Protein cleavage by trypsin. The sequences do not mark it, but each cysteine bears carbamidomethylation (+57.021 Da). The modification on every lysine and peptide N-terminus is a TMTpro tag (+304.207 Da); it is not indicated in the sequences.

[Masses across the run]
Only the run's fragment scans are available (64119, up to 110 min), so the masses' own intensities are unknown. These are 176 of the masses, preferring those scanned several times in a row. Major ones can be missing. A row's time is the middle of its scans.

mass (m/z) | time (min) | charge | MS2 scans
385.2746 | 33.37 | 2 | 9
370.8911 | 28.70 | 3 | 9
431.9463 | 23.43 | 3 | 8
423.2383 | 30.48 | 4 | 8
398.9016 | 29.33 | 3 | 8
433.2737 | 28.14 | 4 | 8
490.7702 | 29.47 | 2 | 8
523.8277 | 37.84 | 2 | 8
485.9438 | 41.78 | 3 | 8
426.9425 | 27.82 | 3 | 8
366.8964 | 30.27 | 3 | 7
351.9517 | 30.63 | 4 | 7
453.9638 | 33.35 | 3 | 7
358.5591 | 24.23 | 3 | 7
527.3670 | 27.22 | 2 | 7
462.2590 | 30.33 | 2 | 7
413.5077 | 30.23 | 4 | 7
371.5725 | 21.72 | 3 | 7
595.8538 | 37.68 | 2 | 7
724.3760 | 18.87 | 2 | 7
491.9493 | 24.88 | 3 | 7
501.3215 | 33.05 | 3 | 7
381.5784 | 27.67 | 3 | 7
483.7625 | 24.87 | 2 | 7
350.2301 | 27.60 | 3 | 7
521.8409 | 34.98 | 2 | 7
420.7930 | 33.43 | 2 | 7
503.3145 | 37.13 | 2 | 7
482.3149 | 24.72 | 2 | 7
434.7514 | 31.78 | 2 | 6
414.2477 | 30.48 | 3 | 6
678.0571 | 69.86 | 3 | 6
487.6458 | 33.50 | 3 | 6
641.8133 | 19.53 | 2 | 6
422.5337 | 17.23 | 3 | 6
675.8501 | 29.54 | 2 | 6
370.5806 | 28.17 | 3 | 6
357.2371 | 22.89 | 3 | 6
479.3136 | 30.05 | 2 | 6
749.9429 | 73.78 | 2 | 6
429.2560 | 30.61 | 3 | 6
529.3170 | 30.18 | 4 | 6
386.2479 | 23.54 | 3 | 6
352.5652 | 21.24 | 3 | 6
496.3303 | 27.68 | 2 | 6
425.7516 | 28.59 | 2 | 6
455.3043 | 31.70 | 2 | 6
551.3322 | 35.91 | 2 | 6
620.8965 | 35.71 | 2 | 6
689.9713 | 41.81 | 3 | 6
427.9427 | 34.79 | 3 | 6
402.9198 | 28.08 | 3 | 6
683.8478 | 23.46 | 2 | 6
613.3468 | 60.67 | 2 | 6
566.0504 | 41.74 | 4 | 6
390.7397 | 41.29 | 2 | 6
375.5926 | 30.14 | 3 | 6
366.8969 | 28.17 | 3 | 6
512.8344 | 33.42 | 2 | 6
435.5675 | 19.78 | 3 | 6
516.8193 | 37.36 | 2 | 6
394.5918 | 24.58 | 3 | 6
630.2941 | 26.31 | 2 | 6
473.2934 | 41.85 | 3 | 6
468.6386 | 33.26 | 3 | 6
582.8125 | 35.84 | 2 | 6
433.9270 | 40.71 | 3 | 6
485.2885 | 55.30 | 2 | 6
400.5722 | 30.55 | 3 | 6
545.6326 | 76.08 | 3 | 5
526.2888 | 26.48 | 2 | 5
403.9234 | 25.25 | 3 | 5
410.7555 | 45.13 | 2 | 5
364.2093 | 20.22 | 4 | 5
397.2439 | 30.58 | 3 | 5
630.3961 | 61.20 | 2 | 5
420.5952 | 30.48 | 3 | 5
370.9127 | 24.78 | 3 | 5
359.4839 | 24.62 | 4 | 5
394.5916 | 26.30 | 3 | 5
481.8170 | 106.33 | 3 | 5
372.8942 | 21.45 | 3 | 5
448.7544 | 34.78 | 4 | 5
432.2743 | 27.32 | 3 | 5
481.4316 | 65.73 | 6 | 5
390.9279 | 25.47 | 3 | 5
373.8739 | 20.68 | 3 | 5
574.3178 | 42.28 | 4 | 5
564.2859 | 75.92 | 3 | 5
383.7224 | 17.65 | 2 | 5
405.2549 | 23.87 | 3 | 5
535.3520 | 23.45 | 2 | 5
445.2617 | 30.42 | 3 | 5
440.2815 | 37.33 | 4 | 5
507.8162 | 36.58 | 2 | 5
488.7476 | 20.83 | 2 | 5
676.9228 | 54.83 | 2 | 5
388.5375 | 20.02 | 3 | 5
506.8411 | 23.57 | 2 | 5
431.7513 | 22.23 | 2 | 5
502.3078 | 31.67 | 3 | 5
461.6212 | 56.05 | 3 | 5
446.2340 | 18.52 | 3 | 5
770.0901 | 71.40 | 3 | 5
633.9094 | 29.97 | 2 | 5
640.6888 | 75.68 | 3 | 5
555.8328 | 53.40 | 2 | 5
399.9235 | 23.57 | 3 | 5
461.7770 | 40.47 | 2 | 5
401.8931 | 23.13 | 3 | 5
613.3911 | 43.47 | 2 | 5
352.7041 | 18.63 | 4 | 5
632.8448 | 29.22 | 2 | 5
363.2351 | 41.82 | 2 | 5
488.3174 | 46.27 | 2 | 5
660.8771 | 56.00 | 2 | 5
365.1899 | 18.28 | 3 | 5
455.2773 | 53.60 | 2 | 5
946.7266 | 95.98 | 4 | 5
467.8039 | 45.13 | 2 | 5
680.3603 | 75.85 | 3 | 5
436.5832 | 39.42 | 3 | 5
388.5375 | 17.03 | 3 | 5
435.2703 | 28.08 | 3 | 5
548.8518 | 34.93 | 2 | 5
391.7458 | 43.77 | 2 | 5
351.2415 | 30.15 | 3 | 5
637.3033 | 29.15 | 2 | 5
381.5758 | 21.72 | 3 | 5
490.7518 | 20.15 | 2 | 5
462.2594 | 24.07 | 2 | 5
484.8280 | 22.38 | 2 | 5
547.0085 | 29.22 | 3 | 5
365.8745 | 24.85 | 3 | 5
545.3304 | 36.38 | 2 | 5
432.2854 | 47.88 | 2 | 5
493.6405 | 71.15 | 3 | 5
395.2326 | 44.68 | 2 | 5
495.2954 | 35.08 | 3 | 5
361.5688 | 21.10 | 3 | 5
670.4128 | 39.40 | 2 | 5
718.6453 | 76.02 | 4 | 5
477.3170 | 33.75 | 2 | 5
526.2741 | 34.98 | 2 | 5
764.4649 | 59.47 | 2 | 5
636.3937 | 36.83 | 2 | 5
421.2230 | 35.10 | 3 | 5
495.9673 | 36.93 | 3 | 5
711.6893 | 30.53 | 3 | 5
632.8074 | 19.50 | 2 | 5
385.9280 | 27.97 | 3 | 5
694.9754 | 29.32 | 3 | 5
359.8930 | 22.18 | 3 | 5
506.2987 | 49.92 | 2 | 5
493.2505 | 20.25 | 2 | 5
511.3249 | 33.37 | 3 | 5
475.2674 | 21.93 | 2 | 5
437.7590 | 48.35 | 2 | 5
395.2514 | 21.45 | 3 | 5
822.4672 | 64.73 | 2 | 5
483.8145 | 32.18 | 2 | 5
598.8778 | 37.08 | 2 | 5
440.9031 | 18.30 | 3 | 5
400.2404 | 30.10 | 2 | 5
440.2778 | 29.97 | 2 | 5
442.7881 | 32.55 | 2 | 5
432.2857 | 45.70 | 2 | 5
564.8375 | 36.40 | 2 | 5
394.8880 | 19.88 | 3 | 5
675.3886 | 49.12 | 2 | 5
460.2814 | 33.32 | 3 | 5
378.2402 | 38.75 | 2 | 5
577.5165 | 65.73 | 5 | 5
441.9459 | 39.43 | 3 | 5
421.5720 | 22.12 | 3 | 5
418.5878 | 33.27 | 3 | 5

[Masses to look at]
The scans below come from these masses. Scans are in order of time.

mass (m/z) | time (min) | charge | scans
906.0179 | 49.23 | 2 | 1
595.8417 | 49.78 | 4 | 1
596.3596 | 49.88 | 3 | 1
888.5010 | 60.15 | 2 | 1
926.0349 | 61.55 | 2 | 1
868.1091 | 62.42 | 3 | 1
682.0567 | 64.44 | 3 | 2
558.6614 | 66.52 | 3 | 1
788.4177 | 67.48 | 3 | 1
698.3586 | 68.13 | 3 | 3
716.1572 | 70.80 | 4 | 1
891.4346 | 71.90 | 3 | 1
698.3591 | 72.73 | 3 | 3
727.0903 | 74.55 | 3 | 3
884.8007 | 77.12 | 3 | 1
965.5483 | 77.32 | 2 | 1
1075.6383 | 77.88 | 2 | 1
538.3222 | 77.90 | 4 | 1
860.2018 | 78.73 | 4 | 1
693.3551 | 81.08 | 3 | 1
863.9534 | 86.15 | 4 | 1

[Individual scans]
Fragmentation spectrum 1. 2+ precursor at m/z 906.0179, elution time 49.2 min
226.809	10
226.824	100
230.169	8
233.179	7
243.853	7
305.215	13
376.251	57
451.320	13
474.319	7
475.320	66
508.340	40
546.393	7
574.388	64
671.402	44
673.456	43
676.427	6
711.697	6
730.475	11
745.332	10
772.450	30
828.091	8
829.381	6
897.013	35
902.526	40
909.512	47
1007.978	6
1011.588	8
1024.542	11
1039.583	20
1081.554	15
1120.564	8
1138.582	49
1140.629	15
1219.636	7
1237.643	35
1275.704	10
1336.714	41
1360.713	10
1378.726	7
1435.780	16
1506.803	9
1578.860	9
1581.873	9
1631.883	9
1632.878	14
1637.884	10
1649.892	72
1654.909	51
Peaks accounted for: 451.320 = y(1), 508.340 = y(2), 671.402 = y(3), 772.450 = y(4), 909.512 = y(5), 1024.542 = y(6), 1081.554 = y(7), 1138.582 = y(8), 1237.643 = y(9), 1336.714 = y(10), 1435.780 = y(11), 376.251 = b(1), 475.320 = b(2), 574.388 = b(3), 673.456 = b(4), 730.475 = b(5), 902.526 = b(7), 1039.583 = b(8), 1140.629 = b(9), 1360.713 = b(11), 1120.564 = y(8)-H2O, 1219.636 = y(9)-H2O, 546.393 = a(3), 1011.588 = a(8), 897.013 = prec-H2O 2+, 305.215 = whole tag
Candidates:
  AVVVGGDHTYGK: 99%

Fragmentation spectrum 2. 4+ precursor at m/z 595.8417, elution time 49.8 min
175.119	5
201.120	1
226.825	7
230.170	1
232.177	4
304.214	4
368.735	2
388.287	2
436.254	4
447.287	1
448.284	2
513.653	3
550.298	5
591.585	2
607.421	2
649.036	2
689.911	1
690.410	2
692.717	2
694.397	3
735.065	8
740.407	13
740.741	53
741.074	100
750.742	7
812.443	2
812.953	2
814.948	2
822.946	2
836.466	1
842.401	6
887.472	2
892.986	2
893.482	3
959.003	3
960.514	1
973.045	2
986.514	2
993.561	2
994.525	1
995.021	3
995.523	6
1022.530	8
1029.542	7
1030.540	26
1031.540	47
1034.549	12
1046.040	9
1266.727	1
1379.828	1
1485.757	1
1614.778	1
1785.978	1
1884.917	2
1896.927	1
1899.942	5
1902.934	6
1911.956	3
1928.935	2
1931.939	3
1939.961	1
Peaks accounted for: 175.119 = y(1), 607.421 = y(2), 304.214 = y(2) 2+, 368.735 = y(3) 2+, 993.561 = y(5), 513.653 = y(7) 3+, 973.045 = y(10) 2+, 649.036 = y(10) 3+, 436.254 = b(1), 550.298 = b(2), 842.401 = b(4), 694.397 = b(6) 2+, 822.946 = b(8) 2+, 887.472 = b(9) 2+, 591.585 = prec-NH3 4+
Candidates:
  MNYEIKQEEKR: 90%

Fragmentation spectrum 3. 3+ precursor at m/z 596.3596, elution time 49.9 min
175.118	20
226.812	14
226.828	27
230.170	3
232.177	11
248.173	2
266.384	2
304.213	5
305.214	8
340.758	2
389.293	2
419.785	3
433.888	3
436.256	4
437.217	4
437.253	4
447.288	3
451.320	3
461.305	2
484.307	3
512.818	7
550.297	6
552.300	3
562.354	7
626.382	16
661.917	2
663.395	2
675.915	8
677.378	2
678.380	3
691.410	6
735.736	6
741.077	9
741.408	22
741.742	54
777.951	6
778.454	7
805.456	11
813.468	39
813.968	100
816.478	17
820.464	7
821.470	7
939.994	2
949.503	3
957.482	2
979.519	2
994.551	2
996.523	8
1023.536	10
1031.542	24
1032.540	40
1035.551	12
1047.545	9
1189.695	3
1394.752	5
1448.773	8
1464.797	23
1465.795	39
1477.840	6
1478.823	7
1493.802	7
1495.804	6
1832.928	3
Peaks accounted for: 175.118 = y(1), 437.253 = y(3), 820.464 = y(7), 949.503 = y(8), 691.410 = y(9) 2+, 419.785 = b(2) 2+, 484.307 = b(3) 2+, 512.818 = b(4) 2+, 562.354 = b(5) 2+, 626.382 = b(6) 2+, 675.915 = b(7) 2+, 305.214 = whole tag
Candidates:
  TKEGVQVYVR: 90%

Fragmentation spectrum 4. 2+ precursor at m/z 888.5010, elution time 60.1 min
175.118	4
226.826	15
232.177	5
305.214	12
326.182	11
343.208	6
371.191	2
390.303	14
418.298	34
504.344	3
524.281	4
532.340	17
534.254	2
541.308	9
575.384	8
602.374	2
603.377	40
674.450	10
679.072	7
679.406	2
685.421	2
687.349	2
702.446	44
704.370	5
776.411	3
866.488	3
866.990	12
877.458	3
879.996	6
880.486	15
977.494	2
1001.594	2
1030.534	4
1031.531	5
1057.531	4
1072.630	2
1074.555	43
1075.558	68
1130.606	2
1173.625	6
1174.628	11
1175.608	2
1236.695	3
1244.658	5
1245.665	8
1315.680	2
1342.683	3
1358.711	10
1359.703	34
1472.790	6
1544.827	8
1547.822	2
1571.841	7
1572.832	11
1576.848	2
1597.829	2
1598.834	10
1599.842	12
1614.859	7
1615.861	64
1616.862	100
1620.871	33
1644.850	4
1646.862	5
Peaks accounted for: 175.118 = y(1), 343.208 = y(3), 541.308 = y(5), 704.370 = y(6), 977.494 = y(9), 1074.555 = y(10), 1173.625 = y(11), 1244.658 = y(12), 1358.711 = y(13), 418.298 = b(1), 532.340 = b(2), 603.377 = b(3), 702.446 = b(4), 1001.594 = b(7), 1072.630 = b(8), 326.182 = y(3)-NH3, 524.281 = y(5)-NH3, 687.349 = y(6)-NH3, 1057.531 = y(10)-NH3, 685.421 = b(4)-NH3, 390.303 = a(1), 504.344 = a(2), 575.384 = a(3), 674.450 = a(4), 371.191 = int. PTTA, 534.254 = int. PTTAY, 305.214 = whole tag
Candidates:
  LNAVPTTAYPTPAR: 99%

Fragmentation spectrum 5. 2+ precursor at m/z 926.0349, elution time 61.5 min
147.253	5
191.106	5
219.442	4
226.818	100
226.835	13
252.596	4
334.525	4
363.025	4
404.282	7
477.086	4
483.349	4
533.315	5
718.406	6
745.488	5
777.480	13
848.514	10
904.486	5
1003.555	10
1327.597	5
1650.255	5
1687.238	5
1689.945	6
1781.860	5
Peaks accounted for: 777.480 = y(4), 848.514 = y(5), 404.282 = b(1), 718.406 = b(4), 904.486 = b(5), 1003.555 = b(6)
Candidates:
  VEGQWVAPTQK: 99%

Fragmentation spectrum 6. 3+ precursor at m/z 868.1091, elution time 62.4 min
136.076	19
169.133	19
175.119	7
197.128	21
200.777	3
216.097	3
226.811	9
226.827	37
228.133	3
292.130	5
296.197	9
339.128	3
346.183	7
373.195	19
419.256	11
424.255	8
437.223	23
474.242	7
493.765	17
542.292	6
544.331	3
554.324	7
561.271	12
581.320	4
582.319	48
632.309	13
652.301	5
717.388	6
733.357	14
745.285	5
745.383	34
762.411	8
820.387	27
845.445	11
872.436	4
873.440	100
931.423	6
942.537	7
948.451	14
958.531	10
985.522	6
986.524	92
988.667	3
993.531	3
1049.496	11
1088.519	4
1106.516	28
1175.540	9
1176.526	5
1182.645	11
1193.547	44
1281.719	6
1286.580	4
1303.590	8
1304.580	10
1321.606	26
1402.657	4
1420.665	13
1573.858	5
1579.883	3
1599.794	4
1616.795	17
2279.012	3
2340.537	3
Peaks accounted for: 175.119 = y(1), 346.183 = y(3), 474.242 = y(4), 561.271 = y(5), 632.309 = y(6), 733.357 = y(7), 820.387 = y(8), 948.451 = y(9), 1049.496 = y(10), 1106.516 = y(11), 1193.547 = y(12), 1321.606 = y(13), 1420.665 = y(14), 1616.795 = y(16), 419.256 = b(1), 582.319 = b(2), 745.383 = b(3), 873.440 = b(4), 986.524 = b(5), 1182.645 = b(7), 1281.719 = b(8), 931.423 = y(9)-NH3, 1175.540 = y(12)-H2O, 1176.526 = y(12)-NH3, 1303.590 = y(13)-H2O, 1304.580 = y(13)-NH3, 652.301 = y(13)-H2O 2+, 1402.657 = y(14)-H2O, 554.324 = a(2), 717.388 = a(3), 845.445 = a(4), 958.531 = a(5), 169.133 = int. PV-CO, 197.128 = int. PV, 216.097 = int. QS, 228.133 = int. VQ, 292.130 = int. YQ, 296.197 = int. PVV, 424.255 = int. PVVQ, 136.076 = immonium Y
Candidates:
  NYYQLPVVQSGTQSTASQGNR: 99%

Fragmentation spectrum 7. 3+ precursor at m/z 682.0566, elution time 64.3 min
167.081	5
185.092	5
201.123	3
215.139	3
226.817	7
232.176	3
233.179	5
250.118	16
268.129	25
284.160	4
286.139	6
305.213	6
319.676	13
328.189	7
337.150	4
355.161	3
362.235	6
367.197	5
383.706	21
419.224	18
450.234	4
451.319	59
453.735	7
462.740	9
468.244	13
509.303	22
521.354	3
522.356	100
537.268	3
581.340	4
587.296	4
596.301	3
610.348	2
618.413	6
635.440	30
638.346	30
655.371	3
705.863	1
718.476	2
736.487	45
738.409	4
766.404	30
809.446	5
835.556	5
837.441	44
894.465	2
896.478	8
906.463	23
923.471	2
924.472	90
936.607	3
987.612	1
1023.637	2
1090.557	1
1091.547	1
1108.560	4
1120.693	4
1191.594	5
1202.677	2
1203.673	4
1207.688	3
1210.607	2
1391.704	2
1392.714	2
Peaks accounted for: 451.319 = y(1), 522.356 = y(2), 635.440 = y(3), 736.487 = y(4), 835.556 = y(5), 936.607 = y(6), 1023.637 = y(7), 1120.693 = y(8), 362.235 = b(1), 509.303 = b(2), 638.346 = b(3), 766.404 = b(4), 837.441 = b(5), 924.472 = b(6), 1108.560 = b(8), 618.413 = y(3)-NH3, 718.476 = y(4)-H2O, 906.463 = b(6)-H2O, 1090.557 = b(8)-H2O, 1191.594 = b(9)-H2O, 1391.704 = b(11)-H2O, 610.348 = a(3), 738.409 = a(4), 809.446 = a(5), 896.478 = a(6), 167.081 = int. SP-H2O, 185.092 = int. SP, 201.123 = int. TV, 215.139 = int. TL, 268.129 = int. PST-H2O, 286.139 = int. PST, 305.213 = whole tag, 1392.714 = b(11)-H2O M+1
Candidates:
  GFEQASPSTVTLAK: 99%

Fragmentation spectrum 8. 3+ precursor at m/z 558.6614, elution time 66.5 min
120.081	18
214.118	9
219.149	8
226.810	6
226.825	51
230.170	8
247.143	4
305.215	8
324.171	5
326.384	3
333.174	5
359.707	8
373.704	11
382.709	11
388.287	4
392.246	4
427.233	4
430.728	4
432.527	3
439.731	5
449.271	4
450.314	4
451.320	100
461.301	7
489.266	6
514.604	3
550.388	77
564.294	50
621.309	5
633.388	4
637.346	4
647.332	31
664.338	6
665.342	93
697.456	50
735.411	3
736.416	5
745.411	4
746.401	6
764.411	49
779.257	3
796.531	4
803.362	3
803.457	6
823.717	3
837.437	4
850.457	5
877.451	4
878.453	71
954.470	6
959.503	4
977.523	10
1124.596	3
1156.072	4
Peaks accounted for: 451.320 = y(1), 550.388 = y(2), 697.456 = y(3), 796.531 = y(4), 392.246 = b(1), 449.271 = b(2), 564.294 = b(3), 665.342 = b(4), 764.411 = b(5), 878.453 = b(6), 977.523 = b(7), 1124.596 = b(8), 647.332 = b(4)-H2O, 746.401 = b(5)-H2O, 959.503 = b(7)-H2O, 637.346 = a(4), 736.416 = a(5), 850.457 = a(6), 214.118 = int. VN, 219.149 = int. VF-CO, 247.143 = int. VF, 120.081 = immonium F, 305.215 = whole tag
Candidates:
  SGDTVNVFVK: 99%

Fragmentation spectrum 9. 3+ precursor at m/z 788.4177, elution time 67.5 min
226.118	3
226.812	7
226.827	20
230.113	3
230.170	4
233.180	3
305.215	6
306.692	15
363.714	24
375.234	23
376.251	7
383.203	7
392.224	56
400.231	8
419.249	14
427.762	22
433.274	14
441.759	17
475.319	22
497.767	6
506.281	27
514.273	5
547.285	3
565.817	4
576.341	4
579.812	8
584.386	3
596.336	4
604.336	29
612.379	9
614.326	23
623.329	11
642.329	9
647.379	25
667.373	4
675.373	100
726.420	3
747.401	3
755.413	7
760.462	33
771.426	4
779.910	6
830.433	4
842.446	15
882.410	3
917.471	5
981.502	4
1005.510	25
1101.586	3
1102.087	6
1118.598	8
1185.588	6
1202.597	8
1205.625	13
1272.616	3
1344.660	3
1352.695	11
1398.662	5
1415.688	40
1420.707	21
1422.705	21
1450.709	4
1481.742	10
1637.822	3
Peaks accounted for: 400.231 = y(3), 514.273 = y(4), 642.329 = y(5), 755.413 = y(6), 842.446 = y(7), 1005.510 = y(8), 1118.598 = y(9), 1205.625 = y(10), 1352.695 = y(11), 1481.742 = y(12), 1637.822 = y(14), 376.251 = b(1), 475.319 = b(2), 612.379 = b(3), 306.692 = b(3) 2+, 726.420 = b(4), 363.714 = b(4) 2+, 392.224 = b(5) 2+, 441.759 = b(6) 2+, 506.281 = b(7) 2+, 579.812 = b(8) 2+, 623.329 = b(9) 2+, 383.203 = y(3)-NH3, 497.767 = b(7)-NH3 2+, 614.326 = b(9)-H2O 2+, 584.386 = a(3), 226.118 = int. PQ, 305.215 = whole tag
Candidates:
  AVHNGVEFSLYSIQNPQR: 99%
Looks chimeric with: SGFAYSIGDSIR [z=2] - 375.234 = y(3), 547.285 = y(5), 596.336 = b(3), 667.373 = b(4), 747.401 = y(7), 830.433 = b(5), 917.471 = b(6), 981.502 = y(9), 1185.588 = y(11), 1202.597 = b(9)

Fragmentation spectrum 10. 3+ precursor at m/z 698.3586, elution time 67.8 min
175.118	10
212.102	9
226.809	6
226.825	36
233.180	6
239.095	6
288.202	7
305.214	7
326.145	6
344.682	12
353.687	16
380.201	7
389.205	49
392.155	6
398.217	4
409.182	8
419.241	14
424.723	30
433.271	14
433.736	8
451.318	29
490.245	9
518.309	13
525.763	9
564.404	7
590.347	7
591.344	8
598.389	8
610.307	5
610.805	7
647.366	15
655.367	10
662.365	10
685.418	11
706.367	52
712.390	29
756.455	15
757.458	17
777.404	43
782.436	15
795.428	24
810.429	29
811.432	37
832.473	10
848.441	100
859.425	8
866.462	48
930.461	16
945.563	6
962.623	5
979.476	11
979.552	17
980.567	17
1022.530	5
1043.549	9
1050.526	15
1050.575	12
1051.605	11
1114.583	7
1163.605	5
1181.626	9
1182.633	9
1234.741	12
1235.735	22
Peaks accounted for: 175.118 = y(1), 288.202 = y(2), 419.241 = y(3), 518.309 = y(4), 655.367 = y(5), 712.390 = y(6), 859.425 = y(7), 930.461 = y(8), 1043.549 = y(9), 1114.583 = y(10), 433.271 = b(1), 591.344 = b(3), 706.367 = b(4), 777.404 = b(5), 848.441 = b(6), 979.476 = b(7), 1050.526 = b(8), 1163.605 = b(9), 795.428 = y(7)-CH4SO, 866.462 = y(8)-CH4SO, 979.552 = y(9)-CH4SO, 1181.626 = y(11)-CH4SO, 1022.530 = a(8), 305.214 = whole tag, 1182.633 = y(11)-CH4SO M+1
Candidates:
  QGTDAAMALAM[Oxidation]GHVMLR: 99%
Looks chimeric with: GIDGYPNNTVASFK [z=3] - 451.318 = y(1), 590.347 = b(3), 598.389 = y(2), 647.366 = b(4), 685.418 = y(3), 756.455 = y(4), 810.429 = b(5)

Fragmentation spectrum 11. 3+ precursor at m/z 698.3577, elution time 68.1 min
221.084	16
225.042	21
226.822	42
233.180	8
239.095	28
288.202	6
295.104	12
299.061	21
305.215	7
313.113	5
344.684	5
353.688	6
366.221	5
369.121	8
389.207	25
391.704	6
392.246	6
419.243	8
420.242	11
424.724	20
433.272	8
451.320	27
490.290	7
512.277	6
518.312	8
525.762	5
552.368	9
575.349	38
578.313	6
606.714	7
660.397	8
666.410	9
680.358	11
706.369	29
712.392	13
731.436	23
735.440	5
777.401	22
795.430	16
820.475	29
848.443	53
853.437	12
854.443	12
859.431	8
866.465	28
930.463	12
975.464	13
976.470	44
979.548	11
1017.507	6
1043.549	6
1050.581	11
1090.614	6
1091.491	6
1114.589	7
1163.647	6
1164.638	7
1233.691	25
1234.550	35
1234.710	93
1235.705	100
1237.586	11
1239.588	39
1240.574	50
Same precursor as scan 10 and at about the same time. Recurring here: scan 10's y(2), y(3), y(4), y(6), y(7), y(8), y(9) and y(10).
Peaks accounted for: 288.202 = y(2), 419.243 = y(3), 518.312 = y(4), 712.392 = y(6), 859.431 = y(7), 930.463 = y(8), 1043.549 = y(9), 1114.589 = y(10), 433.272 = b(1), 490.290 = b(2), 706.369 = b(4), 777.401 = b(5), 848.443 = b(6), 795.430 = y(7)-CH4SO, 866.465 = y(8)-CH4SO, 979.548 = y(9)-CH4SO, 1050.581 = y(10)-CH4SO, 305.215 = whole tag
Candidates:
  QGTDAAMALAM[Oxidation]GHVMLR: 99%

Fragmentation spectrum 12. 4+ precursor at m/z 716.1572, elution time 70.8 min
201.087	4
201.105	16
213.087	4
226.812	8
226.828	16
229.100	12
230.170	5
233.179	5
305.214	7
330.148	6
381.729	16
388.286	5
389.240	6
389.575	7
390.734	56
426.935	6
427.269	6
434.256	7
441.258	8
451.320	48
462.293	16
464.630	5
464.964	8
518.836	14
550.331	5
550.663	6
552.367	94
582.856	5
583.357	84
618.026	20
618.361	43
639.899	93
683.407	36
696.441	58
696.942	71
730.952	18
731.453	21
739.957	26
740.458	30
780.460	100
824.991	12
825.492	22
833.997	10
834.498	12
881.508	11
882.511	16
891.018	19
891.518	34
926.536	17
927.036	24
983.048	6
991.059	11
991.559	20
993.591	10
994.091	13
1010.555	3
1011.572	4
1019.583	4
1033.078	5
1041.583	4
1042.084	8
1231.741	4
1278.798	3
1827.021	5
Peaks accounted for: 451.320 = y(1), 552.367 = y(2), 683.407 = y(3), 780.460 = y(4), 390.734 = y(4) 2+, 881.508 = y(5), 441.258 = y(5) 2+, 1010.555 = y(6), 434.256 = b(1), 462.293 = b(3) 2+, 518.836 = b(4) 2+, 583.357 = b(5) 2+, 1278.798 = b(6), 639.899 = b(6) 2+, 696.441 = b(7) 2+, 739.957 = b(8) 2+, 833.997 = b(10) 2+, 891.018 = b(11) 2+, 926.536 = b(12) 2+, 991.059 = b(13) 2+, 1041.583 = b(14) 2+, 381.729 = y(4)-H2O 2+, 730.952 = b(8)-H2O 2+, 824.991 = b(10)-H2O 2+, 882.511 = b(11)-NH3 2+, 201.087 = int. AE, 201.105 = int. PM-CO, 229.100 = int. PM, 330.148 = int. TPM, 305.214 = whole tag, 696.942 = b(7) 2+ M+1, 731.453 = b(8)-H2O 2+ M+1, 740.458 = b(8) 2+ M+1, 825.492 = b(10)-H2O 2+ M+1, 834.498 = b(10) 2+ M+1, 891.518 = b(11) 2+ M+1, 927.036 = b(12) 2+ M+1, 991.559 = b(13) 2+ M+1, 1042.084 = b(14) 2+ M+1
Candidates:
  EGKLEILSTSNAETPMTK: 99%

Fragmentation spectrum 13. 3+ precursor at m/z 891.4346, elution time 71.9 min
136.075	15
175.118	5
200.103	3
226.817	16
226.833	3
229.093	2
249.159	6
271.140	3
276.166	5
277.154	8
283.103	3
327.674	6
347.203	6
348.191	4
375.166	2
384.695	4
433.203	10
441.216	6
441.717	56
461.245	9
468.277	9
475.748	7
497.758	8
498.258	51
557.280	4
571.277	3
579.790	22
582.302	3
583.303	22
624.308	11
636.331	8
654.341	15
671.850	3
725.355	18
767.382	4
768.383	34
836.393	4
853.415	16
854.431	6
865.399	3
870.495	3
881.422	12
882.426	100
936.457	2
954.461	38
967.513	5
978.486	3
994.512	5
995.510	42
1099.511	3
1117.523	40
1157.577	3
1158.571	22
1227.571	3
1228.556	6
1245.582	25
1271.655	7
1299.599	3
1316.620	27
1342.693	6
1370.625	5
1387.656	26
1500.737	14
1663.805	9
Peaks accounted for: 468.277 = b(1), 583.303 = b(2), 654.341 = b(3), 768.383 = b(4), 882.426 = b(5), 995.510 = b(6), 1158.571 = b(7), 1271.655 = b(8), 1342.693 = b(9), 636.331 = b(3)-H2O, 865.399 = b(5)-NH3, 978.486 = b(6)-NH3, 854.431 = a(5), 967.513 = a(6), 348.191 = int. YLA, 136.075 = immonium Y
Candidates:
  YDANNIYLATMYSETRNMTP: 90%

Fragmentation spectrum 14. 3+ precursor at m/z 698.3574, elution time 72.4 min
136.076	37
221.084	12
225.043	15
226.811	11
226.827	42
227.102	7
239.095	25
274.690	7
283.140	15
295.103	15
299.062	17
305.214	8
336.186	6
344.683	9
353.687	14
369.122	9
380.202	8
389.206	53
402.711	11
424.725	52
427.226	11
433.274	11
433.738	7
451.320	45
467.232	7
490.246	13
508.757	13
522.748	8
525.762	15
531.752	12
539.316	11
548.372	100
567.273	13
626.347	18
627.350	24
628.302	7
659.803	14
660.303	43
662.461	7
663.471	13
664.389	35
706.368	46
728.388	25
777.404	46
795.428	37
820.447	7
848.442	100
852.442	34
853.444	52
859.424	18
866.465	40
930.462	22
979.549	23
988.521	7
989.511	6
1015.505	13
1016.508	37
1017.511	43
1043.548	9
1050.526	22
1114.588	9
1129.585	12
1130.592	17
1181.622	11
Same precursor as scan 11, but 4 min later. A modification may sit on another residue here, which would move the fragments between the two sites. Shared peaks include that scan's b(1), b(4), b(5), b(6), y(7), y(8), y(9) and y(10).
Peaks accounted for: 336.186 = y(5) 2+, 728.388 = y(6), 859.424 = y(7), 930.462 = y(8), 1043.548 = y(9), 1114.588 = y(10), 433.274 = b(1), 706.368 = b(4), 777.404 = b(5), 848.442 = b(6), 1050.526 = b(8), 664.389 = y(6)-CH4SO, 795.428 = y(7)-CH4SO, 866.465 = y(8)-CH4SO, 979.549 = y(9)-CH4SO, 1181.622 = y(11)-CH4SO, 820.447 = a(6), 305.214 = whole tag
Candidates:
  QGTDAAMALAMGHVM[Oxidation]LR: 99%

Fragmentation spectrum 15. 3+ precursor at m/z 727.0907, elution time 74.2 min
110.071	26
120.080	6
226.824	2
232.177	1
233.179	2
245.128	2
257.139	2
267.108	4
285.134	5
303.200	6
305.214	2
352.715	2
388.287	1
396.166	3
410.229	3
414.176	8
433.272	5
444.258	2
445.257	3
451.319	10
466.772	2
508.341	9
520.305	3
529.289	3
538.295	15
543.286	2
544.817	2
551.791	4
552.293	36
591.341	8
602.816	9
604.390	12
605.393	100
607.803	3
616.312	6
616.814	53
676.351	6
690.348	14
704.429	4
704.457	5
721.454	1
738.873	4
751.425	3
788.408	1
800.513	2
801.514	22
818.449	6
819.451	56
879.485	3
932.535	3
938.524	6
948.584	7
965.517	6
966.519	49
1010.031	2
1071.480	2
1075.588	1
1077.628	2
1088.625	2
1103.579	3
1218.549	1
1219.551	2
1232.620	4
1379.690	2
Peaks accounted for: 451.319 = y(1), 508.341 = y(2), 751.425 = y(5), 879.485 = y(7), 819.451 = b(5), 932.535 = b(6), 1088.625 = b(8), 305.214 = whole tag
Candidates:
  IESGQIVGLVGAN[Deamidated]GAGK: 80%

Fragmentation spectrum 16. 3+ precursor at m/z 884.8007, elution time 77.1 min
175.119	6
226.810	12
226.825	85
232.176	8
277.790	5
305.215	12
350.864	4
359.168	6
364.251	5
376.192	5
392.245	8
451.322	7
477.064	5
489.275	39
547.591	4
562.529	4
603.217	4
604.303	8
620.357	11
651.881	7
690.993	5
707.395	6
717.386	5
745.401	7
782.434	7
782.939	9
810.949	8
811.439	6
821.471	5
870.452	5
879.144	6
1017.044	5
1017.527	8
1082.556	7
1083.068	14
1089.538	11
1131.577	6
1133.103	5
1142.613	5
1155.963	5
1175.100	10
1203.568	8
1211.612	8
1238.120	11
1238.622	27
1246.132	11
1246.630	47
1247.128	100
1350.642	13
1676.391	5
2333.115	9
Peaks accounted for: 175.119 = y(1), 376.192 = y(3), 489.275 = y(4), 604.303 = y(5), 717.386 = y(6), 1089.538 = y(9), 1203.568 = y(10), 1350.642 = y(11), 392.245 = b(1), 620.357 = b(3), 707.395 = b(4), 870.452 = b(5), 651.881 = b(6) 2+, 782.434 = b(8) 2+, 810.949 = b(9) 2+, 1082.556 = b(13) 2+, 359.168 = y(3)-NH3, 364.251 = a(1), 305.215 = whole tag, 782.939 = b(8) 2+ M+1
Candidates:
  SVESYKFNGWELDINSR: 99%

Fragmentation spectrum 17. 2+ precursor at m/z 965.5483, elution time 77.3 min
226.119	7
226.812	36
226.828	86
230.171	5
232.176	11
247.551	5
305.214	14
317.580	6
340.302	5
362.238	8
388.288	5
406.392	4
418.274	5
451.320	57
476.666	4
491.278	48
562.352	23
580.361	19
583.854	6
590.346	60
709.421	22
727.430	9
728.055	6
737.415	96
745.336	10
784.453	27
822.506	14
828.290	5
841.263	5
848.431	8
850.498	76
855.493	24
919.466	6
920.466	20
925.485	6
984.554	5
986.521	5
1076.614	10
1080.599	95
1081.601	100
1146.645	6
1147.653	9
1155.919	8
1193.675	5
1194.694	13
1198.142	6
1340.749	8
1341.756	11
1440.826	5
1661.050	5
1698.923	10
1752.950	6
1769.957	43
Peaks accounted for: 451.320 = y(1), 580.361 = y(2), 727.430 = y(3), 784.453 = y(4), 855.493 = y(5), 1080.599 = y(7), 1193.675 = y(8), 1340.749 = y(9), 362.238 = b(1), 491.278 = b(2), 590.346 = b(3), 737.415 = b(4), 850.498 = b(5), 1146.645 = b(8), 709.421 = y(3)-H2O, 562.352 = a(3), 822.506 = a(5), 226.119 = int. PQ, 305.214 = whole tag, 1081.601 = y(7) M+1, 1341.756 = y(9) M+1
Candidates:
  GEVFLPQAGFEK: 99%

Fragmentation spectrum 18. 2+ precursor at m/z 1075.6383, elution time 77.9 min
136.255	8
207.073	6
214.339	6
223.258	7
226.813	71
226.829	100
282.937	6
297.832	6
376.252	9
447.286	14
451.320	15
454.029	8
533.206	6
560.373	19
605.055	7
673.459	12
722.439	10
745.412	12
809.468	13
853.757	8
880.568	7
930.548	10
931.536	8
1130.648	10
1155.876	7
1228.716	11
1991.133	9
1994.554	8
Peaks accounted for: 451.320 = y(1), 722.439 = y(4), 809.468 = y(5), 376.252 = b(1), 447.286 = b(2), 560.373 = b(3), 673.459 = b(4), 930.548 = b(6), 1228.716 = b(9)
Candidates:
  AALLEQQAVLSAAEK: 99%

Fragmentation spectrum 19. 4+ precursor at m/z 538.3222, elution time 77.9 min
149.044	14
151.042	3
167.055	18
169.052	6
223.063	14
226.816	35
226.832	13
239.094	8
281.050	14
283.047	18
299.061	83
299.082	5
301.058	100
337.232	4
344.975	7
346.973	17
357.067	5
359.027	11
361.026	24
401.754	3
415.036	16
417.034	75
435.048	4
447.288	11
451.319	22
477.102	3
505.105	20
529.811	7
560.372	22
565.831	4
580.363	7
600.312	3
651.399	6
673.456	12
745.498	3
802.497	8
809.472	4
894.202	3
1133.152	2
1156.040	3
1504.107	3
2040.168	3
Same neutral mass as scan 18, at another charge and at about the same time. Shared peaks include scan 18's b(2), b(3), b(4), y(1) and y(5).
Peaks accounted for: 451.319 = y(1), 580.363 = y(2), 651.399 = y(3), 809.472 = y(5), 447.288 = b(2), 560.372 = b(3), 673.456 = b(4), 802.497 = b(5)
Candidates:
  AALLEQQAVLSAAEK: 90%

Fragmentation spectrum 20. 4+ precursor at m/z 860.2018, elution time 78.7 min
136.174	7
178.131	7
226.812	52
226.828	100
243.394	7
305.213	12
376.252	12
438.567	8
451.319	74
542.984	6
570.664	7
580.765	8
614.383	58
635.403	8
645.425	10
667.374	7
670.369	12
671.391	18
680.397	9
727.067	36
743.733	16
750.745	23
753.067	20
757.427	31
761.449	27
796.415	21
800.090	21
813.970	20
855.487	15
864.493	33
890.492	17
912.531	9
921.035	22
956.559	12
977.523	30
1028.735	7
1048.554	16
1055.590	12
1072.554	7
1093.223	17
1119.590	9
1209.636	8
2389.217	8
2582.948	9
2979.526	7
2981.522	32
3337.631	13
Peaks accounted for: 451.319 = y(1), 614.383 = y(2), 761.449 = y(3), 890.492 = y(4), 977.523 = y(5), 1048.554 = y(6), 1119.590 = y(7), 376.252 = b(1), 667.374 = b(4), 796.415 = b(5), 757.427 = b(9) 2+, 813.970 = b(10) 2+, 864.493 = b(11) 2+, 921.035 = b(12) 2+, 956.559 = b(13) 2+, 2389.217 = b(17), 855.487 = b(11)-H2O 2+, 305.213 = whole tag
Candidates:
  AAGYELGKDITLAMDCAASEFYK at M+1: 99%

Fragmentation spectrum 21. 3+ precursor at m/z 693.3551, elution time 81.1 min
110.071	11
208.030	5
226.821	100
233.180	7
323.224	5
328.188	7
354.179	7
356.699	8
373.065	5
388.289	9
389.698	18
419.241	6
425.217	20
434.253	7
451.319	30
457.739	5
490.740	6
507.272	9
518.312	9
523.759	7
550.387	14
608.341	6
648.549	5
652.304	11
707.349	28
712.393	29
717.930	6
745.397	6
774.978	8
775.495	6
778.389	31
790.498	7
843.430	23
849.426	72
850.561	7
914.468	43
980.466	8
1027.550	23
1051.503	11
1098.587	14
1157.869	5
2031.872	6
Relative to scan 11, the neutral mass is about 15.01 Da lighter. The peaks in common include scan 11's y(3), y(4) and y(6).
Peaks accounted for: 419.241 = y(3), 518.312 = y(4), 328.188 = y(5) 2+, 712.393 = y(6), 356.699 = y(6) 2+, 843.430 = y(7), 914.468 = y(8), 457.739 = y(8) 2+, 1027.550 = y(9), 1098.587 = y(10), 434.253 = b(1), 707.349 = b(4), 778.389 = b(5), 849.426 = b(6), 980.466 = b(7), 1051.503 = b(8), 110.071 = immonium H
Candidates:
  Q[Deamidated]GTDAAMALAMGHVMLR: 98%

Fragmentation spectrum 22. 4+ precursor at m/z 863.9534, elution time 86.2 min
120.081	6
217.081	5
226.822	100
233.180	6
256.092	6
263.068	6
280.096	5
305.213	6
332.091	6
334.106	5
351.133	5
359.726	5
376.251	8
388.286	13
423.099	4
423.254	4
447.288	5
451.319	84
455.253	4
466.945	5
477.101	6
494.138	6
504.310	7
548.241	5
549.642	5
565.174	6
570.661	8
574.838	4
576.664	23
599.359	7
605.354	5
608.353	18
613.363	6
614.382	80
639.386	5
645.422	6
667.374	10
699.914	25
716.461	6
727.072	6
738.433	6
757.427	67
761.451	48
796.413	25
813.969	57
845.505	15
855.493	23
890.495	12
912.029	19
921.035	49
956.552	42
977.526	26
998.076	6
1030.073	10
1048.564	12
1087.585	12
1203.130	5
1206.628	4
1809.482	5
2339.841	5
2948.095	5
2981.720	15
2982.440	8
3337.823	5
Peaks accounted for: 451.319 = y(1), 614.382 = y(2), 761.451 = y(3), 890.495 = y(4), 977.526 = y(5), 1048.564 = y(6), 376.251 = b(1), 447.288 = b(2), 504.310 = b(3), 667.374 = b(4), 796.413 = b(5), 699.914 = b(8) 2+, 757.427 = b(9) 2+, 813.969 = b(10) 2+, 921.035 = b(12) 2+, 956.552 = b(13) 2+, 1030.073 = b(14) 2+, 1087.585 = b(15) 2+, 855.493 = b(11)-H2O 2+, 912.029 = b(12)-H2O 2+, 217.081 = int. SE, 263.068 = int. M[Oxidation]D, 334.106 = int. AM[Oxidation]D, 423.099 = int. M[Oxidation]DC, 494.138 = int. AM[Oxidation]DC, 605.354 = int. GKD, 120.081 = immonium F, 305.213 = whole tag
Candidates:
  AAGYELGKDITLAM[Oxidation]DCAASEFYK: 99%

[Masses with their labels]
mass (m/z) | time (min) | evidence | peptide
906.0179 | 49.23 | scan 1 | AVVVGGDHTYGK
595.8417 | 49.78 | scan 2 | MNYEIKQEEKR
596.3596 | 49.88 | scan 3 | TKEGVQVYVR
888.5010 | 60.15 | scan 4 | LNAVPTTAYPTPAR
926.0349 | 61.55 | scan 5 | VEGQWVAPTQK
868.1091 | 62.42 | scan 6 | NYYQLPVVQSGTQSTASQGNR
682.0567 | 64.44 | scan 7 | GFEQASPSTVTLAK
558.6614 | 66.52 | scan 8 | SGDTVNVFVK
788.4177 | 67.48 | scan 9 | AVHNGVEFSLYSIQNPQR
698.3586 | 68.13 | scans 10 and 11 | QGTDAAMALAM[Oxidation]GHVMLR
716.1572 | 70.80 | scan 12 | EGKLEILSTSNAETPMTK
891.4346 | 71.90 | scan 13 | YDANNIYLATMYSETRNMTP
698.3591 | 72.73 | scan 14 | QGTDAAMALAMGHVM[Oxidation]LR
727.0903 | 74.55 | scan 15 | IESGQIVGLVGAN[Deamidated]GAGK (uncertain)
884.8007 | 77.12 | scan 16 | SVESYKFNGWELDINSR
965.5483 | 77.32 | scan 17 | GEVFLPQAGFEK
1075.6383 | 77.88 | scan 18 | AALLEQQAVLSAAEK
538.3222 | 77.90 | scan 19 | AALLEQQAVLSAAEK
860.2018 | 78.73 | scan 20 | AAGYELGKDITLAMDCAASEFYK at M+1
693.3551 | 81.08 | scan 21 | Q[Deamidated]GTDAAMALAMGHVMLR
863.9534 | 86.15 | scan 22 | AAGYELGKDITLAM[Oxidation]DCAASEFYK